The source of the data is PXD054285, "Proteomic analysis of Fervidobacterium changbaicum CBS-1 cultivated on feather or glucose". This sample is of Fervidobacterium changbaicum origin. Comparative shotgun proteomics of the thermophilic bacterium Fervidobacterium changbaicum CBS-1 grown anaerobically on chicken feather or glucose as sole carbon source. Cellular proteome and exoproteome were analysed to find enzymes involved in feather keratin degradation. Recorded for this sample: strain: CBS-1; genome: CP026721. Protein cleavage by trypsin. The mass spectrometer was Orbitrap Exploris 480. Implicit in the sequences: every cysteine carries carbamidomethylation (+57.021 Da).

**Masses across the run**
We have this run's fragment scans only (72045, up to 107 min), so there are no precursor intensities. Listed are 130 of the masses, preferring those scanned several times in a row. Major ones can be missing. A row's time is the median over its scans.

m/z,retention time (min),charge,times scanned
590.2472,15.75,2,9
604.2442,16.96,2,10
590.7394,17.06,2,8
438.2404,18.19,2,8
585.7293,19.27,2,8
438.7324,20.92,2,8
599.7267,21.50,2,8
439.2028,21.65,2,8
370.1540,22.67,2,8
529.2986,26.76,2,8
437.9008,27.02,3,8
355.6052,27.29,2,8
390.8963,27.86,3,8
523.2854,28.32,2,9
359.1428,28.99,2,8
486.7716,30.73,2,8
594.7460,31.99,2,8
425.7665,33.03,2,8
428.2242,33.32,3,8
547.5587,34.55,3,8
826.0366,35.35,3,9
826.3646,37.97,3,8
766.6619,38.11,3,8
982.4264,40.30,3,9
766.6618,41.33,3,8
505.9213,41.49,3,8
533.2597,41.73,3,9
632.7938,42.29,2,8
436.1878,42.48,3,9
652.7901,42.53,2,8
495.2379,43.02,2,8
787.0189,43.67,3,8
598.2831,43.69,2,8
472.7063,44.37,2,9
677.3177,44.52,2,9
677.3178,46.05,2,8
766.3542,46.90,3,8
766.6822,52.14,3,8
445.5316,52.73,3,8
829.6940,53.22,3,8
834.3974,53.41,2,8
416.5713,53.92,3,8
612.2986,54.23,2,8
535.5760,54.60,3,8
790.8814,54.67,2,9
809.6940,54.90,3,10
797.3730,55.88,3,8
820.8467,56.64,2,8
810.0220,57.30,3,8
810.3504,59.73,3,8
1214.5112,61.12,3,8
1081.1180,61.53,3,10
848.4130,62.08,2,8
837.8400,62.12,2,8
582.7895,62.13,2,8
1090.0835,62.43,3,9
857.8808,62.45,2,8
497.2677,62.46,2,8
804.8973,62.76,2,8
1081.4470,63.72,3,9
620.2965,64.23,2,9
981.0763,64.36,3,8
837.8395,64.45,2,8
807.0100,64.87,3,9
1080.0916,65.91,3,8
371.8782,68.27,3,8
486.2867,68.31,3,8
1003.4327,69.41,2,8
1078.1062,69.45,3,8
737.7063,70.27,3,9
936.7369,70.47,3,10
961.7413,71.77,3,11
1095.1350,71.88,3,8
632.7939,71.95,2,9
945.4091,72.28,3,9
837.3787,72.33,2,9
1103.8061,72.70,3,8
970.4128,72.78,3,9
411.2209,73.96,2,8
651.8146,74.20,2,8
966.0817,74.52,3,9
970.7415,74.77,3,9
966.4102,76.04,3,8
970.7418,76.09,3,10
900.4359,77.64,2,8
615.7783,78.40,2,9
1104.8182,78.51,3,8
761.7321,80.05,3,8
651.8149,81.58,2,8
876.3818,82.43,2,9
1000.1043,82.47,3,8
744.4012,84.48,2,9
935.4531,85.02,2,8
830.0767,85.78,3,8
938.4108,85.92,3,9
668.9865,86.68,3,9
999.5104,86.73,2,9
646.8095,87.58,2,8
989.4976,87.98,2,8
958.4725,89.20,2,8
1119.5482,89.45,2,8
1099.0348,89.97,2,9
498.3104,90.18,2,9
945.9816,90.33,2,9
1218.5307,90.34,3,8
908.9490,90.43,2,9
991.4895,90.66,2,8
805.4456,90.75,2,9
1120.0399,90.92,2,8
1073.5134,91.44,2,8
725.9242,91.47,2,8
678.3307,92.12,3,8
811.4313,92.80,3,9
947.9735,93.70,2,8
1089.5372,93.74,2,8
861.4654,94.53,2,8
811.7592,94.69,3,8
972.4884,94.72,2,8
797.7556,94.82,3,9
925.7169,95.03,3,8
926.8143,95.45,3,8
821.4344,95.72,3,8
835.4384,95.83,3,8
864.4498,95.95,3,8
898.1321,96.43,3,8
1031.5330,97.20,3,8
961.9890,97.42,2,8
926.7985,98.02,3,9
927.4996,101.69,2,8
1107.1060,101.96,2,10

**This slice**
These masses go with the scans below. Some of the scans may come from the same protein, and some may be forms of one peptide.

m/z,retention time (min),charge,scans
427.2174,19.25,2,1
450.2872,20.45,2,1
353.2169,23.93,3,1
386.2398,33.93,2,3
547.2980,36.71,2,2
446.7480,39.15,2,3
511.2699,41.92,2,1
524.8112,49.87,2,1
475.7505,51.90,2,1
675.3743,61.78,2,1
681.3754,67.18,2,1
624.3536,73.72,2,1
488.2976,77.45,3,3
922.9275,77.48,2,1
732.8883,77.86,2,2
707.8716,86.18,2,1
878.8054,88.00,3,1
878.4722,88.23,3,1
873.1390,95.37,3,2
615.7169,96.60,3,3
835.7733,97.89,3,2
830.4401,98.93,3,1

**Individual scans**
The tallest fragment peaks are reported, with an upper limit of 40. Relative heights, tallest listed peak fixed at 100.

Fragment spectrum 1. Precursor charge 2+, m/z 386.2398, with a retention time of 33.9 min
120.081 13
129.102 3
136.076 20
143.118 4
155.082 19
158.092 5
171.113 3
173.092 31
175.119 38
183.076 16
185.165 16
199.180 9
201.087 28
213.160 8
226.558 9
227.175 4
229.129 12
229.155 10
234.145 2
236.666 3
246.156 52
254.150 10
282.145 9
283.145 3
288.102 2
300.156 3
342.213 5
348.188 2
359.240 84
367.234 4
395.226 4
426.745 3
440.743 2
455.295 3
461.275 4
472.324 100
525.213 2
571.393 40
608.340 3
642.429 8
Suggested sequence: EAVLIAR, very high, 99%
Source protein: 2-oxoacid:acceptor oxidoreductase subunit alpha (CBS1_05665, A0ABX5QS80)
What each peak is:
120.081 13 unassigned
129.102 3 unassigned
136.076 20 unassigned
143.118 4 internal AV-CO
155.082 19 unassigned
158.092 5 y1-NH3
171.113 3 internal AV
173.092 31 a2
175.119 38 y1
183.076 16 b2-H2O
185.165 16 internal VL-CO
199.180 9 internal LI-CO
201.087 28 b2
213.160 8 internal VL
226.558 9 unassigned
227.175 4 internal LI
229.129 12 y2-NH3
229.155 10 unassigned
234.145 2 unassigned
236.666 3 y4++
246.156 52 y2
254.150 10 unassigned
282.145 9 b3-H2O
283.145 3 unassigned
288.102 2 unassigned
300.156 3 b3
342.213 5 y3-NH3
348.188 2 unassigned
359.240 84 y3
367.234 4 unassigned
395.226 4 b4-H2O
426.745 3 unassigned
440.743 2 unassigned
455.295 3 y4-NH3
461.275 4 unassigned
472.324 100 y4
525.213 2 unassigned
571.393 40 y5
608.340 3 unassigned
642.429 8 y6

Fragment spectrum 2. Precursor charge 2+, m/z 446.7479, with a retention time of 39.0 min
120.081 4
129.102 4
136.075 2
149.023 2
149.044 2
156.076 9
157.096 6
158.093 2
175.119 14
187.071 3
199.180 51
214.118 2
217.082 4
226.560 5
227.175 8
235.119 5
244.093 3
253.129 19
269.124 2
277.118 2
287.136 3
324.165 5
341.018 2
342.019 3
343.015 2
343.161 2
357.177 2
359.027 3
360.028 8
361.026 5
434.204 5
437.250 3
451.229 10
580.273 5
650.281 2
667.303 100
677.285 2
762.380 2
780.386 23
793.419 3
Suggested sequence: VGGELIAPH, very high, 99%
Source protein: 2-oxoacid:acceptor oxidoreductase subunit alpha (CBS1_05665, A0ABX5QS80)
What each peak is:
120.081 4 unassigned
129.102 4 a2
136.075 2 unassigned
149.023 2 unassigned
149.044 2 unassigned
156.076 9 y1
157.096 6 b2
158.093 2 unassigned
175.119 14 unassigned
187.071 3 unassigned
199.180 51 unassigned
214.118 2 b3
217.082 4 unassigned
226.560 5 unassigned
227.175 8 unassigned
235.119 5 y2-H2O
244.093 3 unassigned
253.129 19 y2
269.124 2 unassigned
277.118 2 unassigned
287.136 3 unassigned
324.165 5 y3
341.018 2 unassigned
342.019 3 unassigned
343.015 2 unassigned
343.161 2 b4
357.177 2 unassigned
359.027 3 unassigned
360.028 8 unassigned
361.026 5 unassigned
434.204 5 unassigned
437.250 3 y4
451.229 10 unassigned
580.273 5 unassigned
650.281 2 unassigned
667.303 100 unassigned
677.285 2 unassigned
762.380 2 unassigned
780.386 23 unassigned
793.419 3 y8

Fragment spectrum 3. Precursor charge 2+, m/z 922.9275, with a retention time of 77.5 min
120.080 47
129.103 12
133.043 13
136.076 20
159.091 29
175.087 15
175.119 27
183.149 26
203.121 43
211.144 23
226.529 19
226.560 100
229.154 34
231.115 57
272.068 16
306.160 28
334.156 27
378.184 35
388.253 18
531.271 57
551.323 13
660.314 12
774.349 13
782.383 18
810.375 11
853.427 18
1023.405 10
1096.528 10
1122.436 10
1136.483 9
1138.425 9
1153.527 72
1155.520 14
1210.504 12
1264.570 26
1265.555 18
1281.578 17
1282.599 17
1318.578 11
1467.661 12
Suggested sequence: MVFWQGNEACAYGAIK, very high, 99%
Source protein: 2-oxoacid:acceptor oxidoreductase subunit alpha (CBS1_05665, A0ABX5QS80)
What each peak is:
120.080 47 immonium F
129.103 12 y1-H2O
133.043 13 immonium C(cam)
136.076 20 immonium Y
159.091 29 immonium W
175.087 15 unassigned
175.119 27 unassigned
183.149 26 unassigned
203.121 43 a2
211.144 23 unassigned
226.529 19 unassigned
226.560 100 unassigned
229.154 34 unassigned
231.115 57 b2
272.068 16 unassigned
306.160 28 internal FW-CO
334.156 27 internal FW
378.184 35 b3
388.253 18 y4
531.271 57 unassigned
551.323 13 y5
660.314 12 unassigned
774.349 13 unassigned
782.383 18 y7
810.375 11 unassigned
853.427 18 y8
1023.405 10 unassigned
1096.528 10 unassigned
1122.436 10 unassigned
1136.483 9 y11-NH3
1138.425 9 unassigned
1153.527 72 y11
1155.520 14 unassigned
1210.504 12 unassigned
1264.570 26 y12-NH3
1265.555 18 unassigned
1281.578 17 y12
1282.599 17 unassigned
1318.578 11 unassigned
1467.661 12 y13

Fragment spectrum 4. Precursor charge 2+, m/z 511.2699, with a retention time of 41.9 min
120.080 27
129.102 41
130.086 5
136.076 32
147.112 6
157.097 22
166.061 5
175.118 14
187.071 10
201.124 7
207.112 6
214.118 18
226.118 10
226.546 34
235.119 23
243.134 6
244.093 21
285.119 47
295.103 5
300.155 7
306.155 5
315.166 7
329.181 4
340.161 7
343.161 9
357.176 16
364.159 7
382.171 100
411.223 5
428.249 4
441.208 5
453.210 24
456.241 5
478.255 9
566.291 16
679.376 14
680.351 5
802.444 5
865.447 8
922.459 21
Against scan 2, this peptide measures about 129.04 Da heavier. Recurring here: that scan's b2, b3 and b4. Shifted by that mass: that scan's y1 to 285.119 (y2 here), y2 to 382.171 (y3 here), y3 to 453.210 (y4 here), y4 to 566.291 (y5 here), y8 to 922.459 (y9 here).
Suggested sequence: VGGELIAPHE, very high, 99%
Source protein: 2-oxoacid:acceptor oxidoreductase subunit alpha (CBS1_05665, A0ABX5QS80)
What each peak is:
120.080 27 unassigned
129.102 41 a2
130.086 5 unassigned
136.076 32 unassigned
147.112 6 unassigned
157.097 22 b2
166.061 5 unassigned
175.118 14 unassigned
187.071 10 internal GE
201.124 7 unassigned
207.112 6 unassigned
214.118 18 b3
226.118 10 unassigned
226.546 34 unassigned
235.119 23 internal PH
243.134 6 internal EL
244.093 21 internal GGE
285.119 47 y2
295.103 5 unassigned
300.155 7 internal GEL
306.155 5 internal APH
315.166 7 a4
329.181 4 unassigned
340.161 7 unassigned
343.161 9 b4
357.176 16 internal GGEL
364.159 7 y3-H2O
382.171 100 y3
411.223 5 unassigned
428.249 4 a5
441.208 5 unassigned
453.210 24 y4
456.241 5 b5
478.255 9 unassigned
566.291 16 y5
679.376 14 y6
680.351 5 unassigned
802.444 5 unassigned
865.447 8 y8
922.459 21 y9

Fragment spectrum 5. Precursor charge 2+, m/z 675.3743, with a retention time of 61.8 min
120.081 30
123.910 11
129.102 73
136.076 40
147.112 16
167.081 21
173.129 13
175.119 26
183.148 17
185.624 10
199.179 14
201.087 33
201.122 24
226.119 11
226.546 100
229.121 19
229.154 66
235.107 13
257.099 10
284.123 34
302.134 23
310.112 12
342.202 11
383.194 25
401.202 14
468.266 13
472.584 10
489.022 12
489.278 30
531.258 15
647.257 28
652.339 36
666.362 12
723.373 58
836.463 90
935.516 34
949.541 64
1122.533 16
Suggested sequence: AETVIIAYGSVAR, very high, 99%
Source protein: 2-oxoacid:acceptor oxidoreductase subunit alpha (CBS1_05665, A0ABX5QS80)
What each peak is:
120.081 30 unassigned
123.910 11 unassigned
129.102 73 unassigned
136.076 40 immonium Y
147.112 16 unassigned
167.081 21 unassigned
173.129 13 internal TV-CO
175.119 26 y1
183.148 17 unassigned
185.624 10 unassigned
199.179 14 unassigned
201.087 33 b2
201.122 24 internal TV
226.119 11 unassigned
226.546 100 unassigned
229.121 19 unassigned
229.154 66 unassigned
235.107 13 internal AY
257.099 10 unassigned
284.123 34 b3-H2O
302.134 23 b3
310.112 12 unassigned
342.202 11 unassigned
383.194 25 b4-H2O
401.202 14 b4
468.266 13 unassigned
472.584 10 unassigned
489.022 12 unassigned
489.278 30 y5
531.258 15 unassigned
647.257 28 unassigned
652.339 36 y6
666.362 12 precursor-H2O++
723.373 58 y7
836.463 90 y8
935.516 34 unassigned
949.541 64 y9
1122.533 16 unassigned

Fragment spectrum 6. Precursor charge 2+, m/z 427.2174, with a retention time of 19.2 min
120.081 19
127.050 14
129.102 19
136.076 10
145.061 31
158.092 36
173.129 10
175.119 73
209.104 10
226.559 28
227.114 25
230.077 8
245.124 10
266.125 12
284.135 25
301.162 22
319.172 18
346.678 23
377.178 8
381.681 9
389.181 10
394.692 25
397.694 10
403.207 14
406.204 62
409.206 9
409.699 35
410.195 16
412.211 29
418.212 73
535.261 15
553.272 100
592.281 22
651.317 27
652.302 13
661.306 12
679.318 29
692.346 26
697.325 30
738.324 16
Suggested sequence: SRGGFSSR, low, 60%; else SGRGFSSR, very low, 5%
What each peak is (best match):
120.081 19 immonium F
127.050 14 unassigned
129.102 19 unassigned
136.076 10 unassigned
145.061 31 unassigned
158.092 36 y1-NH3
173.129 10 unassigned
175.119 73 y1
209.104 10 unassigned
226.559 28 unassigned
227.114 25 b2-NH3
230.077 8 unassigned
245.124 10 y2-NH3
266.125 12 unassigned
284.135 25 b3-NH3
301.162 22 b3
319.172 18 unassigned
346.678 23 unassigned
377.178 8 unassigned
381.681 9 unassigned
389.181 10 unassigned
394.692 25 unassigned
397.694 10 unassigned
403.207 14 unassigned
406.204 62 unassigned
409.206 9 unassigned
409.699 35 unassigned
410.195 16 unassigned
412.211 29 unassigned
418.212 73 precursor-H2O++
535.261 15 y5-H2O
553.272 100 y5
592.281 22 b6
651.317 27 a7
652.302 13 unassigned
661.306 12 b7-H2O
679.318 29 b7
692.346 26 unassigned
697.325 30 unassigned
738.324 16 unassigned

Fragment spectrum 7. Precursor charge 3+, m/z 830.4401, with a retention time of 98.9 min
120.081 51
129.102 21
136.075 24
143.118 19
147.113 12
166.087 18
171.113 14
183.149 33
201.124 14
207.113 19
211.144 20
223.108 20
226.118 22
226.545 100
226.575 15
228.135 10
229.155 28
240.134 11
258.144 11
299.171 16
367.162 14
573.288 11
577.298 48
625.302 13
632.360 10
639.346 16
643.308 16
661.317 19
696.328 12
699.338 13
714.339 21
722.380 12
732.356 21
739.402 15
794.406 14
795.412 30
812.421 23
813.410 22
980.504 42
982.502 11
Suggested sequence: LANVQNVLVAEMNLGQYASEVVK, high, 90%
Source protein: 2-oxoacid:acceptor oxidoreductase subunit alpha (CBS1_05665, A0ABX5QS80)
What each peak is:
120.081 51 unassigned
129.102 21 y1-H2O
136.075 24 immonium Y
143.118 19 unassigned
147.113 12 y1
166.087 18 unassigned
171.113 14 unassigned
183.149 33 unassigned
201.124 14 unassigned
207.113 19 unassigned
211.144 20 unassigned
223.108 20 unassigned
226.118 22 unassigned
226.545 100 unassigned
226.575 15 unassigned
228.135 10 unassigned
229.155 28 y2-NH3
240.134 11 unassigned
258.144 11 unassigned
299.171 16 b3
367.162 14 unassigned
573.288 11 unassigned
577.298 48 unassigned
625.302 13 unassigned
632.360 10 y6
639.346 16 unassigned
643.308 16 unassigned
661.317 19 y12-NH3++
696.328 12 unassigned
699.338 13 unassigned
714.339 21 unassigned
722.380 12 b7-NH3
732.356 21 unassigned
739.402 15 b7
794.406 14 unassigned
795.412 30 y7
812.421 23 unassigned
813.410 22 unassigned
980.504 42 y9
982.502 11 y18++

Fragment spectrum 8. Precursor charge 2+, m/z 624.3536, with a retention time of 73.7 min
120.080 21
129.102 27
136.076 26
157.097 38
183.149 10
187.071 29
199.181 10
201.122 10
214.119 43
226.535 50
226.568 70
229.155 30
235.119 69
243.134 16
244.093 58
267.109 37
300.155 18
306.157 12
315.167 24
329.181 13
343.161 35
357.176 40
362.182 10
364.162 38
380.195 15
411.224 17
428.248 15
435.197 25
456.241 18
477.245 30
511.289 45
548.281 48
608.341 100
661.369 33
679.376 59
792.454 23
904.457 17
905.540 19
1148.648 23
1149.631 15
Compared with scan 4, this peptide measures about 226.17 Da heavier. The peaks in common include scan 4's b2, b3, b4 and b5. Moved by the same mass: that scan's y2 to 511.289 (y4 here), y3 to 608.341 (y5 here), y4 to 679.376 (y6 here), y5 to 792.454 (y7 here), y6 to 905.540 (y8 here).
Suggested sequence: VGGELIAPHEIL, very high, 99%
Source protein: 2-oxoacid:acceptor oxidoreductase subunit alpha (CBS1_05665, A0ABX5QS80)
What each peak is:
120.080 21 unassigned
129.102 27 a2
136.076 26 unassigned
157.097 38 b2
183.149 10 unassigned
187.071 29 unassigned
199.181 10 unassigned
201.122 10 unassigned
214.119 43 b3
226.535 50 unassigned
226.568 70 unassigned
229.155 30 unassigned
235.119 69 unassigned
243.134 16 unassigned
244.093 58 internal GGE
267.109 37 unassigned
300.155 18 internal GEL
306.157 12 internal APH
315.167 24 a4
329.181 13 unassigned
343.161 35 b4
357.176 40 internal GGEL
362.182 10 internal HEI-H2O
364.162 38 internal PHE
380.195 15 internal HEI
411.224 17 unassigned
428.248 15 a5
435.197 25 internal APHE
456.241 18 b5
477.245 30 internal PHEI
511.289 45 y4
548.281 48 unassigned
608.341 100 y5
661.369 33 y6-H2O
679.376 59 y6
792.454 23 y7
904.457 17 unassigned
905.540 19 y8
1148.648 23 unassigned
1149.631 15 unassigned

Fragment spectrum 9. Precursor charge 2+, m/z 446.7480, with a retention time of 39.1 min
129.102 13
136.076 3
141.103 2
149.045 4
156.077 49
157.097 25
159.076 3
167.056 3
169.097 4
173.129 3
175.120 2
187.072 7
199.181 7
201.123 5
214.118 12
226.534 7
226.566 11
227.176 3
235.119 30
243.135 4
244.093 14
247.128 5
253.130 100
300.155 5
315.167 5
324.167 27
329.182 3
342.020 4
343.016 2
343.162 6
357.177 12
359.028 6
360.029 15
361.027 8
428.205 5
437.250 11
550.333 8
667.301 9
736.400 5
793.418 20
Same precursor as scan 2 and at about the same time. The peaks in common include that scan's b2, b3, b4, y1, y2, y3, y4 and y8.
Suggested sequence: VGGELIAPH, very high, 99%
Source protein: 2-oxoacid:acceptor oxidoreductase subunit alpha (CBS1_05665, A0ABX5QS80)
What each peak is:
129.102 13 a2
136.076 3 unassigned
141.103 2 internal AP-CO
149.045 4 unassigned
156.077 49 y1
157.097 25 b2
159.076 3 internal GE-CO
167.056 3 unassigned
169.097 4 internal AP
173.129 3 unassigned
175.120 2 unassigned
187.072 7 internal GE
199.181 7 internal LI-CO
201.123 5 unassigned
214.118 12 b3
226.534 7 unassigned
226.566 11 unassigned
227.176 3 internal LI
235.119 30 y2-H2O
243.135 4 internal EL
244.093 14 internal GGE
247.128 5 unassigned
253.130 100 y2
300.155 5 internal GEL
315.167 5 a4
324.167 27 y3
329.182 3 unassigned
342.020 4 unassigned
343.016 2 unassigned
343.162 6 b4
357.177 12 internal GGEL
359.028 6 unassigned
360.029 15 unassigned
361.027 8 unassigned
428.205 5 unassigned
437.250 11 y4
550.333 8 y5
667.301 9 unassigned
736.400 5 y7
793.418 20 y8

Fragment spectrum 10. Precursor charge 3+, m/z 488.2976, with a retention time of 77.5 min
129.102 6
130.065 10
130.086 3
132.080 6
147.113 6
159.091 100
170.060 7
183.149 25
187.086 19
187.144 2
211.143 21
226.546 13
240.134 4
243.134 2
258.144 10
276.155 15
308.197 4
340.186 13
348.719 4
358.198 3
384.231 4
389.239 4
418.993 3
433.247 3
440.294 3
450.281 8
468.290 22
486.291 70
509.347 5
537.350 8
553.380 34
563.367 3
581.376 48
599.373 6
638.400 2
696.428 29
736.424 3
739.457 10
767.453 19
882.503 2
Suggested sequence: RPITIWPIPIEK, very high, 99%
Source protein: 2-oxoacid:acceptor oxidoreductase subunit alpha (CBS1_05665, A0ABX5QS80)
What each peak is:
129.102 6 y1-H2O
130.065 10 unassigned
130.086 3 y1-NH3
132.080 6 unassigned
147.113 6 y1
159.091 100 immonium W
170.060 7 unassigned
183.149 25 internal PI-CO
187.086 19 unassigned
187.144 2 unassigned
211.143 21 internal PI
226.546 13 unassigned
240.134 4 unassigned
243.134 2 internal IE
258.144 10 y2-H2O
276.155 15 y2
308.197 4 internal PIP
340.186 13 internal PIE
348.719 4 y6++
358.198 3 unassigned
384.231 4 b6++
389.239 4 y3
418.993 3 unassigned
433.247 3 y7-NH3++
440.294 3 a4
450.281 8 b4-H2O
468.290 22 b4
486.291 70 y4
509.347 5 unassigned
537.350 8 unassigned
553.380 34 a5
563.367 3 b5-H2O
581.376 48 b5
599.373 6 y5
638.400 2 unassigned
696.428 29 y6
736.424 3 unassigned
739.457 10 a6
767.453 19 b6
882.503 2 y7

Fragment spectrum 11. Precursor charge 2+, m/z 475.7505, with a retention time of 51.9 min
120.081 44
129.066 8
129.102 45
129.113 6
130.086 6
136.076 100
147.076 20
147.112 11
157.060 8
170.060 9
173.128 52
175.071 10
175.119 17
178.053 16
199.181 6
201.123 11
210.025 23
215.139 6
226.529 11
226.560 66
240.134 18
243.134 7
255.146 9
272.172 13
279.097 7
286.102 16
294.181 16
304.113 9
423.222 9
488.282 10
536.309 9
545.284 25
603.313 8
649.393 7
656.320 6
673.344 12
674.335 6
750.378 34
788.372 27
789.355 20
Suggested sequence: no peptide assigned

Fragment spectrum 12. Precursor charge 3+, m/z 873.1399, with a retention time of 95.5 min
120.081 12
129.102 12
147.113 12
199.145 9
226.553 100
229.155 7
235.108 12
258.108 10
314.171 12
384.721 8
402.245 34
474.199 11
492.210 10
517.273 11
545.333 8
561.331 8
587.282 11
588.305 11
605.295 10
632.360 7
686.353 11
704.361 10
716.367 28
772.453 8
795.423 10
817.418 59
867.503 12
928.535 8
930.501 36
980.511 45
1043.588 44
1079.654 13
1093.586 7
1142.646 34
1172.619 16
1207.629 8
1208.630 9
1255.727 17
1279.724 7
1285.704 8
Compared with scan 7, the neutral mass is about 128.10 Da heavier. Shared peaks include scan 7's y1, y6, y7 and y9. Shifted by that mass: scan 7's b7 to 867.503 (b8 here).
Suggested sequence: KLANVQNVLVAEMNLGQYASEVVK, high, 90%
Source protein: 2-oxoacid:acceptor oxidoreductase subunit alpha (CBS1_05665, A0ABX5QS80)
What each peak is:
120.081 12 unassigned
129.102 12 y1-H2O
147.113 12 y1
199.145 9 unassigned
226.553 100 unassigned
229.155 7 y2-NH3
235.108 12 unassigned
258.108 10 unassigned
314.171 12 unassigned
384.721 8 b7++
402.245 34 unassigned
474.199 11 unassigned
492.210 10 unassigned
517.273 11 unassigned
545.333 8 unassigned
561.331 8 unassigned
587.282 11 unassigned
588.305 11 unassigned
605.295 10 unassigned
632.360 7 y6
686.353 11 unassigned
704.361 10 unassigned
716.367 28 unassigned
772.453 8 unassigned
795.423 10 y7
817.418 59 unassigned
867.503 12 b8
928.535 8 unassigned
930.501 36 unassigned
980.511 45 y9
1043.588 44 unassigned
1079.654 13 b10
1093.586 7 y10
1142.646 34 unassigned
1172.619 16 unassigned
1207.629 8 y11
1208.630 9 y11 isotope
1255.727 17 unassigned
1279.724 7 b12
1285.704 8 unassigned

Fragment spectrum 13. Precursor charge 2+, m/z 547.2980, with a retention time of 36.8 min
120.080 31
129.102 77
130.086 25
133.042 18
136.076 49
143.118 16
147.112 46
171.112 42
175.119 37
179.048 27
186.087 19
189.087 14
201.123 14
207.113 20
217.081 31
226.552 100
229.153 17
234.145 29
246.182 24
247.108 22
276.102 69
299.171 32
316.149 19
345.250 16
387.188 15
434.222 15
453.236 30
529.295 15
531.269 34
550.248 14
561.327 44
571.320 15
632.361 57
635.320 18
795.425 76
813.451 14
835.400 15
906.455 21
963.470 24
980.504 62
Against scan 7, the neutral mass is about 1395.72 Da lighter. Recurring here: that scan's y1, y6, y7 and y9.
Suggested sequence: LGQYASEVVK, very high, 99%
Source protein: 2-oxoacid:acceptor oxidoreductase subunit alpha (CBS1_05665, A0ABX5QS80)
What each peak is:
120.080 31 unassigned
129.102 77 y1-H2O
130.086 25 y1-NH3
133.042 18 unassigned
136.076 49 immonium Y
143.118 16 a2
147.112 46 y1
171.112 42 b2
175.119 37 unassigned
179.048 27 unassigned
186.087 19 internal GQ
189.087 14 internal SE-CO
201.123 14 unassigned
207.113 20 unassigned
217.081 31 internal SE
226.552 100 unassigned
229.153 17 y2-NH3
234.145 29 unassigned
246.182 24 y2
247.108 22 unassigned
276.102 69 unassigned
299.171 32 b3
316.149 19 internal SEV
345.250 16 y3
387.188 15 internal ASEV
434.222 15 unassigned
453.236 30 y8-H2O++
529.295 15 unassigned
531.269 34 unassigned
550.248 14 unassigned
561.327 44 y5
571.320 15 unassigned
632.361 57 y6
635.320 18 unassigned
795.425 76 y7
813.451 14 unassigned
835.400 15 unassigned
906.455 21 y8-NH3
963.470 24 y9-NH3
980.504 62 y9

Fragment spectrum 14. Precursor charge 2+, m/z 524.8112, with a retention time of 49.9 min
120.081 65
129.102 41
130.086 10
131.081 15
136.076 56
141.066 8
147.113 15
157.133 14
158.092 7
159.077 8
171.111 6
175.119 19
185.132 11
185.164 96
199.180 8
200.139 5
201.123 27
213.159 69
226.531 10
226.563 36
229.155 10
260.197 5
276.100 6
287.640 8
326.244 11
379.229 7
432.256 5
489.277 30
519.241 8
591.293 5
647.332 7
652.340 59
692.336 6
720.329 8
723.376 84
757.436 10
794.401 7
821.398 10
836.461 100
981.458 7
Against scan 5, the neutral mass is about 301.13 Da lighter. Shared peaks include that scan's y1, y5, y6, y7 and y8.
Suggested sequence: VIIAYGSVAR, very high, 99%
Source protein: 2-oxoacid:acceptor oxidoreductase subunit alpha (CBS1_05665, A0ABX5QS80)
What each peak is:
120.081 65 unassigned
129.102 41 unassigned
130.086 10 unassigned
131.081 15 unassigned
136.076 56 immonium Y
141.066 8 unassigned
147.113 15 unassigned
157.133 14 unassigned
158.092 7 y1-NH3
159.077 8 unassigned
171.111 6 internal VA
175.119 19 y1
185.132 11 unassigned
185.164 96 a2
199.180 8 unassigned
200.139 5 unassigned
201.123 27 unassigned
213.159 69 b2
226.531 10 unassigned
226.563 36 unassigned
229.155 10 unassigned
260.197 5 unassigned
276.100 6 unassigned
287.640 8 unassigned
326.244 11 b3
379.229 7 unassigned
432.256 5 y4
489.277 30 y5
519.241 8 unassigned
591.293 5 unassigned
647.332 7 unassigned
652.340 59 y6
692.336 6 unassigned
720.329 8 unassigned
723.376 84 y7
757.436 10 unassigned
794.401 7 unassigned
821.398 10 unassigned
836.461 100 y8
981.458 7 unassigned

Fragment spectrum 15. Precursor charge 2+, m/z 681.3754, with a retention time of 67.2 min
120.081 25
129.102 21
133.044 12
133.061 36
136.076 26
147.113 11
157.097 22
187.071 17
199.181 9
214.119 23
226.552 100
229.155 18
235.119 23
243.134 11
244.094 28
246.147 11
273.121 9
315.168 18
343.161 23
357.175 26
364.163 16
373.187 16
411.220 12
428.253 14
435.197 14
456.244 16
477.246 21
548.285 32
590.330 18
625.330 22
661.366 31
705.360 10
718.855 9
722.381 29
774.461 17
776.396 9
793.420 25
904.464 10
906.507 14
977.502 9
Compared with scan 8, the neutral mass is about 114.04 Da heavier. Recurring here: that scan's b2, b3, b4 and b5. Shifted by that mass: scan 8's y4 to 625.330 (y5 here), y5 to 722.381 (y6 here), y6 to 793.420 (y7 here), y7 to 906.507 (y8 here).
Suggested sequence: VGGELIAPHEILN, very high, 99%
Source protein: 2-oxoacid:acceptor oxidoreductase subunit alpha (CBS1_05665, A0ABX5QS80)
What each peak is:
120.081 25 unassigned
129.102 21 a2
133.044 12 unassigned
133.061 36 y1
136.076 26 unassigned
147.113 11 unassigned
157.097 22 b2
187.071 17 unassigned
199.181 9 unassigned
214.119 23 b3
226.552 100 unassigned
229.155 18 unassigned
235.119 23 unassigned
243.134 11 unassigned
244.094 28 internal GGE
246.147 11 y2
273.121 9 unassigned
315.168 18 a4
343.161 23 b4
357.175 26 internal GGEL
364.163 16 internal PHE
373.187 16 unassigned
411.220 12 unassigned
428.253 14 a5
435.197 14 internal APHE
456.244 16 b5
477.246 21 internal PHEI
548.285 32 unassigned
590.330 18 internal PHEIL
625.330 22 y5
661.366 31 unassigned
705.360 10 y6-NH3
718.855 9 unassigned
722.381 29 y6
774.461 17 unassigned
776.396 9 y7-NH3
793.420 25 y7
904.464 10 unassigned
906.507 14 y8
977.502 9 unassigned

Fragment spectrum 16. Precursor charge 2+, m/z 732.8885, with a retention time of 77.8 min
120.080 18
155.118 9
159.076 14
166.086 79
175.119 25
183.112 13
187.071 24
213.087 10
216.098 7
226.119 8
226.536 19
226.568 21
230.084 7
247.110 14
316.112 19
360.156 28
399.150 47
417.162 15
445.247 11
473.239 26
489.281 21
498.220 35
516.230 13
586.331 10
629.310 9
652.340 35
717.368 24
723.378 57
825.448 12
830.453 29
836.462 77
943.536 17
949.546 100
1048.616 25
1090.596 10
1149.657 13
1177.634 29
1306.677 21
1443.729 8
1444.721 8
Compared with scan 5, the neutral mass is about 115.03 Da heavier. The peaks in common include scan 5's y1, y5, y6, y7, y8 and y9. Shifted by that mass: that scan's b2 to 316.112 (b3 here), b3 to 417.162 (b4 here), b4 to 516.230 (b5 here).
Suggested sequence: DAETVIIAYGSVAR, very high, 99%
Source protein: 2-oxoacid:acceptor oxidoreductase subunit alpha (CBS1_05665, A0ABX5QS80)
What each peak is:
120.080 18 unassigned
155.118 9 unassigned
159.076 14 a2
166.086 79 unassigned
175.119 25 y1
183.112 13 unassigned
187.071 24 b2
213.087 10 unassigned
216.098 7 unassigned
226.119 8 unassigned
226.536 19 unassigned
226.568 21 unassigned
230.084 7 unassigned
247.110 14 unassigned
316.112 19 b3
360.156 28 unassigned
399.150 47 b4-H2O
417.162 15 b4
445.247 11 unassigned
473.239 26 unassigned
489.281 21 y5
498.220 35 b5-H2O
516.230 13 b5
586.331 10 unassigned
629.310 9 b6
652.340 35 y6
717.368 24 unassigned
723.378 57 y7
825.448 12 unassigned
830.453 29 unassigned
836.462 77 y8
943.536 17 unassigned
949.546 100 y9
1048.616 25 y10
1090.596 10 unassigned
1149.657 13 y11
1177.634 29 unassigned
1306.677 21 unassigned
1443.729 8 unassigned
1444.721 8 unassigned

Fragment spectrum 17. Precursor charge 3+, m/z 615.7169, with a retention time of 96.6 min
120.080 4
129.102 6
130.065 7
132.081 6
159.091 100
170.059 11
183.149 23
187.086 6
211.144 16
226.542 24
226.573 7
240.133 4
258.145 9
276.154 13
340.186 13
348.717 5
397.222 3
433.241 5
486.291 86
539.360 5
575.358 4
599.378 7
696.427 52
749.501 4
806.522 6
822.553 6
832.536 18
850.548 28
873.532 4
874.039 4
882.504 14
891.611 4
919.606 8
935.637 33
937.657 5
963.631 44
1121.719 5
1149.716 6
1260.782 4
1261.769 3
Compared with scan 10, the neutral mass is about 382.26 Da heavier. The peaks in common include that scan's y2, y4, y5, y6, y6++ and y7. Shifted by that mass, divided by the ion's charge: scan 10's b4 to 850.548 (b8 here), b5 to 963.631 (b9 here), b6 to 1149.716 (b10 here), b6++ to 575.358 (b10++ here).
Suggested sequence: VGLLRPITIWPIPIEK, very high, 99%
Source protein: 2-oxoacid:acceptor oxidoreductase subunit alpha (CBS1_05665, A0ABX5QS80)
What each peak is:
120.080 4 unassigned
129.102 6 a2
130.065 7 unassigned
132.081 6 unassigned
159.091 100 immonium W
170.059 11 unassigned
183.149 23 internal PI-CO
187.086 6 unassigned
211.144 16 internal PI
226.542 24 unassigned
226.573 7 unassigned
240.133 4 unassigned
258.145 9 y2-H2O
276.154 13 y2
340.186 13 internal PIE
348.717 5 y6++
397.222 3 internal IWP
433.241 5 y7-NH3++
486.291 86 y4
539.360 5 b5
575.358 4 b10++
599.378 7 y5
696.427 52 y6
749.501 4 b7
806.522 6 unassigned
822.553 6 a8
832.536 18 b8-H2O
850.548 28 b8
873.532 4 y15++
874.039 4 y15++ isotope
882.504 14 y7
891.611 4 unassigned
919.606 8 unassigned
935.637 33 a9
937.657 5 unassigned
963.631 44 b9
1121.719 5 a10
1149.716 6 b10
1260.782 4 unassigned
1261.769 3 unassigned

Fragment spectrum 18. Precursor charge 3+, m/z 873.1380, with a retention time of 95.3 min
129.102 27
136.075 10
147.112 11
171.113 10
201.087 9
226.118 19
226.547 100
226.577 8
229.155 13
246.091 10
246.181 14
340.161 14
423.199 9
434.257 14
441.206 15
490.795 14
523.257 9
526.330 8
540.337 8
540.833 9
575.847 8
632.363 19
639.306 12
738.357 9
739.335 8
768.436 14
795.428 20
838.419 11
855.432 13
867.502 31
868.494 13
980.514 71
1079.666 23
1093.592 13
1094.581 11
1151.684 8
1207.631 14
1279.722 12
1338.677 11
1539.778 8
Same precursor as scan 12 and at about the same time. Shared peaks include that scan's b10, b12, y1, y6, y7, y9, y10 and y11.
Suggested sequence: KLANVQNVLVAEMNLGQYASEVVK, very high, 99%
Source protein: 2-oxoacid:acceptor oxidoreductase subunit alpha (CBS1_05665, A0ABX5QS80)
What each peak is:
129.102 27 y1-H2O
136.075 10 immonium Y
147.112 11 y1
171.113 10 internal VA
201.087 9 internal AE
226.118 19 unassigned
226.547 100 unassigned
226.577 8 unassigned
229.155 13 y2-NH3
246.091 10 internal MN
246.181 14 y2
340.161 14 unassigned
423.199 9 unassigned
434.257 14 b8++
441.206 15 unassigned
490.795 14 b9++
523.257 9 unassigned
526.330 8 b5
540.337 8 b10++
540.833 9 unassigned
575.847 8 b11++
632.363 19 y6
639.306 12 unassigned
738.357 9 unassigned
739.335 8 unassigned
768.436 14 b7
795.428 20 y7
838.419 11 unassigned
855.432 13 unassigned
867.502 31 b8
868.494 13 unassigned
980.514 71 y9
1079.666 23 b10
1093.592 13 y10
1094.581 11 unassigned
1151.684 8 unassigned
1207.631 14 y11
1279.722 12 b12
1338.677 11 y12
1539.778 8 unassigned

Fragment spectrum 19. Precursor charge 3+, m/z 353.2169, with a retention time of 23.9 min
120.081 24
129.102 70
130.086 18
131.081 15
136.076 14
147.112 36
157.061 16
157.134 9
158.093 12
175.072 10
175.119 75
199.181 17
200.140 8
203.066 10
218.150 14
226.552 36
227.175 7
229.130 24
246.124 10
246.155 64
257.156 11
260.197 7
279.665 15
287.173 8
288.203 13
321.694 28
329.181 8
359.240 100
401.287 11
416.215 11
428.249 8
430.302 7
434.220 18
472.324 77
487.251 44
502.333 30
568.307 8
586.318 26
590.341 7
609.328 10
Relative to scan 1, this peptide measures about 286.16 Da heavier. Shared peaks include scan 1's y1, y2, y3 and y4. Shifted by that mass: scan 1's b2 to 487.251 (b5 here), b3 to 586.318 (b6 here).
Suggested sequence: SAKEAVLIAR, very high, 99%
Source protein: 2-oxoacid:acceptor oxidoreductase subunit alpha (CBS1_05665, A0ABX5QS80)
What each peak is:
120.081 24 unassigned
129.102 70 unassigned
130.086 18 unassigned
131.081 15 a2
136.076 14 unassigned
147.112 36 unassigned
157.061 16 unassigned
157.134 9 unassigned
158.093 12 y1-NH3
175.072 10 unassigned
175.119 75 y1
199.181 17 internal LI-CO
200.140 8 internal AK
203.066 10 unassigned
218.150 14 unassigned
226.552 36 unassigned
227.175 7 internal LI
229.130 24 y2-NH3
246.124 10 unassigned
246.155 64 y2
257.156 11 unassigned
260.197 7 unassigned
279.665 15 unassigned
287.173 8 b3
288.203 13 unassigned
321.694 28 unassigned
329.181 8 internal AKE
359.240 100 y3
401.287 11 unassigned
416.215 11 b4
428.249 8 internal KEAV
430.302 7 unassigned
434.220 18 unassigned
472.324 77 y4
487.251 44 b5
502.333 30 unassigned
568.307 8 b6-H2O
586.318 26 b6
590.341 7 unassigned
609.328 10 unassigned

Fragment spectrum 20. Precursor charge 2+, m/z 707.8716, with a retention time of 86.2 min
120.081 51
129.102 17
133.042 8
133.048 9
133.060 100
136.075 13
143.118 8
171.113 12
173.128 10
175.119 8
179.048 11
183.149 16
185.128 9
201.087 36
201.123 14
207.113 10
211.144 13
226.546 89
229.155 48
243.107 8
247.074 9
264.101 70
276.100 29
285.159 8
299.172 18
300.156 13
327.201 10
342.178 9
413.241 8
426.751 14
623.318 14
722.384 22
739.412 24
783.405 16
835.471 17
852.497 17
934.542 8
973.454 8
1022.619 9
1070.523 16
Suggested sequence: LANVQNVLVAEMN, very high, 99%
Source protein: 2-oxoacid:acceptor oxidoreductase subunit alpha (CBS1_05665, A0ABX5QS80)
What each peak is:
120.081 51 unassigned
129.102 17 unassigned
133.042 8 unassigned
133.048 9 unassigned
133.060 100 y1
136.075 13 unassigned
143.118 8 unassigned
171.113 12 unassigned
173.128 10 unassigned
175.119 8 unassigned
179.048 11 unassigned
183.149 16 unassigned
185.128 9 b2
201.087 36 unassigned
201.123 14 unassigned
207.113 10 unassigned
211.144 13 unassigned
226.546 89 unassigned
229.155 48 unassigned
243.107 8 unassigned
247.074 9 y2-NH3
264.101 70 y2
276.100 29 unassigned
285.159 8 internal ANV
299.172 18 b3
300.156 13 internal VAE
327.201 10 internal NVL
342.178 9 internal NVQ
413.241 8 internal LVAE
426.751 14 unassigned
623.318 14 b6-NH3
722.384 22 b7-NH3
739.412 24 b7
783.405 16 unassigned
835.471 17 b8-NH3
852.497 17 b8
934.542 8 b9-NH3
973.454 8 unassigned
1022.619 9 unassigned
1070.523 16 unassigned

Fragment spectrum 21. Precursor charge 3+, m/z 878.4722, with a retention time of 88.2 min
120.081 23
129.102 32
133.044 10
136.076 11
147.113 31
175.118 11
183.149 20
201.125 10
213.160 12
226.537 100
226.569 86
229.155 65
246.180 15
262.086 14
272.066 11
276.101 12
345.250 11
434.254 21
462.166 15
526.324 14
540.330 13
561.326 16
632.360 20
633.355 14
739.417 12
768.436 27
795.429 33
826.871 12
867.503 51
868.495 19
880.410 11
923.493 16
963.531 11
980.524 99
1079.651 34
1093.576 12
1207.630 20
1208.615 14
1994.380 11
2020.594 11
Compared with scan 12, the neutral mass is about 16.00 Da heavier. The peaks in common include that scan's b8, b10, y1, y6, y7, y10 and y11.
Suggested sequence: KLANVQNVLVAEM(ox)NLGQYASEVVK, very high, 99%
Source protein: 2-oxoacid:acceptor oxidoreductase subunit alpha (CBS1_05665, A0ABX5QS80)
What each peak is:
120.081 23 unassigned
129.102 32 y1-H2O
133.044 10 unassigned
136.076 11 immonium Y
147.113 31 y1
175.118 11 unassigned
183.149 20 unassigned
201.125 10 unassigned
213.160 12 internal VL
226.537 100 unassigned
226.569 86 unassigned
229.155 65 y2-NH3
246.180 15 y2
262.086 14 internal M(ox)N
272.066 11 unassigned
276.101 12 unassigned
345.250 11 y3
434.254 21 b8++
462.166 15 internal AEM(ox)N
526.324 14 b5
540.330 13 b10++
561.326 16 y5
632.360 20 y6
633.355 14 unassigned
739.417 12 unassigned
768.436 27 b7
795.429 33 y7
826.871 12 unassigned
867.503 51 b8
868.495 19 unassigned
880.410 11 unassigned
923.493 16 y8
963.531 11 unassigned
980.524 99 unassigned
1079.651 34 b10
1093.576 12 y10
1207.630 20 y11
1208.615 14 unassigned
1994.380 11 unassigned
2020.594 11 unassigned

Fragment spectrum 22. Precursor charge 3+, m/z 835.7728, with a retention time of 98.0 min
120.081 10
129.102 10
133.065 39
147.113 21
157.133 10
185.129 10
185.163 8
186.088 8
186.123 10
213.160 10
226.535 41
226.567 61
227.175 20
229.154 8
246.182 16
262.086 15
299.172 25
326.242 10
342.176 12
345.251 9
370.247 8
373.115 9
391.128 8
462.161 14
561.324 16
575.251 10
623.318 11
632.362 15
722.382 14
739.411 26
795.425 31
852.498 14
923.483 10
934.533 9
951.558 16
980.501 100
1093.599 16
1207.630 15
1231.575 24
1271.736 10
Compared with scan 7, this peptide measures about 16.00 Da heavier. The peaks in common include scan 7's b3, b7, y1, y6, y7 and y9.
Suggested sequence: LANVQNVLVAEM(ox)NLGQYASEVVK, very high, 99%
Source protein: 2-oxoacid:acceptor oxidoreductase subunit alpha (CBS1_05665, A0ABX5QS80)
What each peak is:
120.081 10 unassigned
129.102 10 y1-H2O
133.065 39 unassigned
147.113 21 y1
157.133 10 a2
185.129 10 b2
185.163 8 internal VL-CO
186.088 8 internal AN
186.123 10 unassigned
213.160 10 internal VL
226.535 41 unassigned
226.567 61 unassigned
227.175 20 unassigned
229.154 8 y2-NH3
246.182 16 y2
262.086 15 internal M(ox)N
299.172 25 b3
326.242 10 unassigned
342.176 12 internal NVQ
345.251 9 y3
370.247 8 unassigned
373.115 9 internal EM(ox)N-H2O
391.128 8 internal EM(ox)N
462.161 14 unassigned
561.324 16 y5
575.251 10 unassigned
623.318 11 b6-NH3
632.362 15 y6
722.382 14 b7-NH3
739.411 26 b7
795.425 31 y7
852.498 14 b8
923.483 10 y8
934.533 9 b9-NH3
951.558 16 b9
980.501 100 y9
1093.599 16 y10
1207.630 15 y11
1231.575 24 unassigned
1271.736 10 unassigned

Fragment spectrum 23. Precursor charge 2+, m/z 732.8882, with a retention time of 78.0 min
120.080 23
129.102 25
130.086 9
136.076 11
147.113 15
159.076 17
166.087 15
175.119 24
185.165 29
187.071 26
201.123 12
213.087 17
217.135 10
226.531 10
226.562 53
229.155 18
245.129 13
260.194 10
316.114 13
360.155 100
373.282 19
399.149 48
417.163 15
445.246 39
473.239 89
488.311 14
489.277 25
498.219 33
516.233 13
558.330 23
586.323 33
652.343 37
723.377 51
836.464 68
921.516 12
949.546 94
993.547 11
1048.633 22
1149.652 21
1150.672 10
The same precursor as scan 16 and at about the same time. Shared peaks include scan 16's b5, y1, y5, y6, y7, y8, y9 and y11.
Suggested sequence: DAETVIIAYGSVAR, very high, 99%
Source protein: 2-oxoacid:acceptor oxidoreductase subunit alpha (CBS1_05665, A0ABX5QS80)
What each peak is:
120.080 23 unassigned
129.102 25 unassigned
130.086 9 unassigned
136.076 11 immonium Y
147.113 15 unassigned
159.076 17 a2
166.087 15 unassigned
175.119 24 y1
185.165 29 unassigned
187.071 26 b2
201.123 12 internal TV
213.087 17 unassigned
217.135 10 unassigned
226.531 10 unassigned
226.562 53 unassigned
229.155 18 unassigned
245.129 13 unassigned
260.194 10 unassigned
316.114 13 b3
360.155 100 unassigned
373.282 19 unassigned
399.149 48 b4-H2O
417.163 15 b4
445.246 39 unassigned
473.239 89 unassigned
488.311 14 unassigned
489.277 25 y5
498.219 33 b5-H2O
516.233 13 b5
558.330 23 unassigned
586.323 33 unassigned
652.343 37 y6
723.377 51 y7
836.464 68 y8
921.516 12 unassigned
949.546 94 y9
993.547 11 unassigned
1048.633 22 unassigned
1149.652 21 y11
1150.672 10 unassigned

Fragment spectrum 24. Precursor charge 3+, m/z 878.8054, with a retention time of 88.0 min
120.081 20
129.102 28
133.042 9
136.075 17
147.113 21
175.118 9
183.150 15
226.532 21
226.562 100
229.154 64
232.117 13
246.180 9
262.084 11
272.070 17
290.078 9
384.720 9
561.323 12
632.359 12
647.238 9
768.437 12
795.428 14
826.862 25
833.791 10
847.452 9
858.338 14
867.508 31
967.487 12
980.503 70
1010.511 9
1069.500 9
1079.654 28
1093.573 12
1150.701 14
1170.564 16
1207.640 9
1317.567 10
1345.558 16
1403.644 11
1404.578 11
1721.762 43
Suggested sequence: KLANVQNVLVAEM(ox)NLGQYASEVVK at M+1, very high, 99%
Source protein: 2-oxoacid:acceptor oxidoreductase subunit alpha (CBS1_05665, A0ABX5QS80)
What each peak is:
120.081 20 unassigned
129.102 28 y1-H2O
133.042 9 unassigned
136.075 17 immonium Y
147.113 21 y1
175.118 9 unassigned
183.150 15 unassigned
226.532 21 unassigned
226.562 100 unassigned
229.154 64 y2-NH3
232.117 13 unassigned
246.180 9 y2
262.084 11 internal M(ox)N
272.070 17 unassigned
290.078 9 unassigned
384.720 9 b7++
561.323 12 y5
632.359 12 y6
647.238 9 unassigned
768.437 12 b7
795.428 14 y7
826.862 25 unassigned
833.791 10 unassigned
847.452 9 b16-NH3++
858.338 14 unassigned
867.508 31 b8
967.487 12 unassigned
980.503 70 y9
1010.511 9 unassigned
1069.500 9 unassigned
1079.654 28 b10
1093.573 12 y10
1150.701 14 b11
1170.564 16 unassigned
1207.640 9 y11
1317.567 10 unassigned
1345.558 16 unassigned
1403.644 11 unassigned
1404.578 11 unassigned
1721.762 43 unassigned

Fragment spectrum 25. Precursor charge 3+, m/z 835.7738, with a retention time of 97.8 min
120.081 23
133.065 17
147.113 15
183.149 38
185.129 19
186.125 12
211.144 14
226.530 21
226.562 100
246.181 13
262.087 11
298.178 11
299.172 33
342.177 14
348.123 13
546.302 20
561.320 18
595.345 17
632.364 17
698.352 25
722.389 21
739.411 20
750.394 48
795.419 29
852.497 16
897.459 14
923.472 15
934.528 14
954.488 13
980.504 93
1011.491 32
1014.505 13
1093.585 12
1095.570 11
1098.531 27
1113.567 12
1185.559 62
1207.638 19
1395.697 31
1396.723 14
The same precursor as scan 22 and at about the same time. The peaks in common include that scan's y2, y5, y6, y7, y8, y9, y10 and y11.
Suggested sequence: LANVQNVLVAEM(ox)NLGQYASEVVK, very high, 99%
Source protein: 2-oxoacid:acceptor oxidoreductase subunit alpha (CBS1_05665, A0ABX5QS80)
What each peak is:
120.081 23 unassigned
133.065 17 unassigned
147.113 15 y1
183.149 38 unassigned
185.129 19 b2
186.125 12 unassigned
211.144 14 unassigned
226.530 21 unassigned
226.562 100 unassigned
246.181 13 y2
262.087 11 internal M(ox)N
298.178 11 unassigned
299.172 33 b3
342.177 14 internal NVQ
348.123 13 internal AEM(ox)
546.302 20 unassigned
561.320 18 y5
595.345 17 unassigned
632.364 17 y6
698.352 25 unassigned
722.389 21 b7-NH3
739.411 20 b7
750.394 48 unassigned
795.419 29 y7
852.497 16 b8
897.459 14 unassigned
923.472 15 y8
934.528 14 b9-NH3
954.488 13 unassigned
980.504 93 y9
1011.491 32 unassigned
1014.505 13 unassigned
1093.585 12 y10
1095.570 11 y20-NH3++
1098.531 27 unassigned
1113.567 12 unassigned
1185.559 62 unassigned
1207.638 19 y11
1395.697 31 b13-NH3
1396.723 14 unassigned

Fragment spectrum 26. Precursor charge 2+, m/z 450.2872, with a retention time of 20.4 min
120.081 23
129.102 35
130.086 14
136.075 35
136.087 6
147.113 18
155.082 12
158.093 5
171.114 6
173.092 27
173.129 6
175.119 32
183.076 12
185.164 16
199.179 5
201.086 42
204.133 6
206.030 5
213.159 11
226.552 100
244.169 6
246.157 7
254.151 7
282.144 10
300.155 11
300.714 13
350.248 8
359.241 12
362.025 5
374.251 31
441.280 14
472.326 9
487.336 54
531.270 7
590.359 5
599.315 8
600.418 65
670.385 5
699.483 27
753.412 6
Against scan 1, this peptide measures about 128.09 Da heavier. Shared peaks include that scan's b2 and b3. Moved by the same mass, divided by the ion's charge: scan 1's y2 to 374.251 (y3 here), y3 to 487.336 (y4 here), y4 to 600.418 (y5 here), y4++ to 300.714 (y5++ here), y5 to 699.483 (y6 here).
Suggested sequence: EAVLIARK, very high, 98%
Source protein: 2-oxoacid:acceptor oxidoreductase subunit alpha (CBS1_05665, A0ABX5QS80)
What each peak is:
120.081 23 unassigned
129.102 35 y1-H2O
130.086 14 y1-NH3
136.075 35 unassigned
136.087 6 unassigned
147.113 18 y1
155.082 12 unassigned
158.093 5 unassigned
171.114 6 internal AV
173.092 27 a2
173.129 6 unassigned
175.119 32 unassigned
183.076 12 b2-H2O
185.164 16 internal VL-CO
199.179 5 unassigned
201.086 42 b2
204.133 6 unassigned
206.030 5 unassigned
213.159 11 internal VL
226.552 100 unassigned
244.169 6 y4++
246.157 7 unassigned
254.151 7 unassigned
282.144 10 b3-H2O
300.155 11 b3
300.714 13 y5++
350.248 8 y6++
359.241 12 unassigned
362.025 5 unassigned
374.251 31 y3
441.280 14 precursor-H2O++
472.326 9 unassigned
487.336 54 y4
531.270 7 unassigned
590.359 5 unassigned
599.315 8 unassigned
600.418 65 y5
670.385 5 unassigned
699.483 27 y6
753.412 6 unassigned

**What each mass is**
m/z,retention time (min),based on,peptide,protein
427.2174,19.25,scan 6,SRGGFSSR (uncertain),-
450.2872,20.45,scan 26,EAVLIARK,2-oxoacid:acceptor oxidoreductase subunit alpha (A0ABX5QS80)
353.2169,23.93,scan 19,SAKEAVLIAR,2-oxoacid:acceptor oxidoreductase subunit alpha (A0ABX5QS80)
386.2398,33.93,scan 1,EAVLIAR,2-oxoacid:acceptor oxidoreductase subunit alpha (A0ABX5QS80)
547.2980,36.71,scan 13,LGQYASEVVK,2-oxoacid:acceptor oxidoreductase subunit alpha (A0ABX5QS80)
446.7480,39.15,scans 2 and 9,VGGELIAPH,2-oxoacid:acceptor oxidoreductase subunit alpha (A0ABX5QS80)
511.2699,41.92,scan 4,VGGELIAPHE,2-oxoacid:acceptor oxidoreductase subunit alpha (A0ABX5QS80)
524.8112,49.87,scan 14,VIIAYGSVAR,2-oxoacid:acceptor oxidoreductase subunit alpha (A0ABX5QS80)
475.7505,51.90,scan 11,unknown,-
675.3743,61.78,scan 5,AETVIIAYGSVAR,2-oxoacid:acceptor oxidoreductase subunit alpha (A0ABX5QS80)
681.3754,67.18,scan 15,VGGELIAPHEILN,2-oxoacid:acceptor oxidoreductase subunit alpha (A0ABX5QS80)
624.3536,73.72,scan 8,VGGELIAPHEIL,2-oxoacid:acceptor oxidoreductase subunit alpha (A0ABX5QS80)
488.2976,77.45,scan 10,RPITIWPIPIEK,2-oxoacid:acceptor oxidoreductase subunit alpha (A0ABX5QS80)
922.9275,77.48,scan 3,MVFWQGNEACAYGAIK,2-oxoacid:acceptor oxidoreductase subunit alpha (A0ABX5QS80)
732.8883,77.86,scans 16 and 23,DAETVIIAYGSVAR,2-oxoacid:acceptor oxidoreductase subunit alpha (A0ABX5QS80)
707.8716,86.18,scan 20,LANVQNVLVAEMN,2-oxoacid:acceptor oxidoreductase subunit alpha (A0ABX5QS80)
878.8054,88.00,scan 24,KLANVQNVLVAEM(ox)NLGQYASEVVK at M+1,2-oxoacid:acceptor oxidoreductase subunit alpha (A0ABX5QS80)
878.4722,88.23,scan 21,KLANVQNVLVAEM(ox)NLGQYASEVVK,2-oxoacid:acceptor oxidoreductase subunit alpha (A0ABX5QS80)
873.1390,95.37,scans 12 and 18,KLANVQNVLVAEMNLGQYASEVVK,2-oxoacid:acceptor oxidoreductase subunit alpha (A0ABX5QS80)
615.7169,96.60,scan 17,VGLLRPITIWPIPIEK,2-oxoacid:acceptor oxidoreductase subunit alpha (A0ABX5QS80)
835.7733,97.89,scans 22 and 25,LANVQNVLVAEM(ox)NLGQYASEVVK,2-oxoacid:acceptor oxidoreductase subunit alpha (A0ABX5QS80)
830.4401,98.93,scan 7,LANVQNVLVAEMNLGQYASEVVK,2-oxoacid:acceptor oxidoreductase subunit alpha (A0ABX5QS80)

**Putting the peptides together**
- Scans 1, 2, 3, 4, 5, 7, 8, 9, 10, 12, 13, 14, 15, 16, 17, 18, 19, 20, 21, 22, 23, 24, 25 and 26: 17 peptides of 2-oxoacid:acceptor oxidoreductase subunit alpha (CBS1_05665, A0ABX5QS80). These scans cover residues 7-22, 280-304, 309-324, 328-351 and 365-377 of its 389 residues.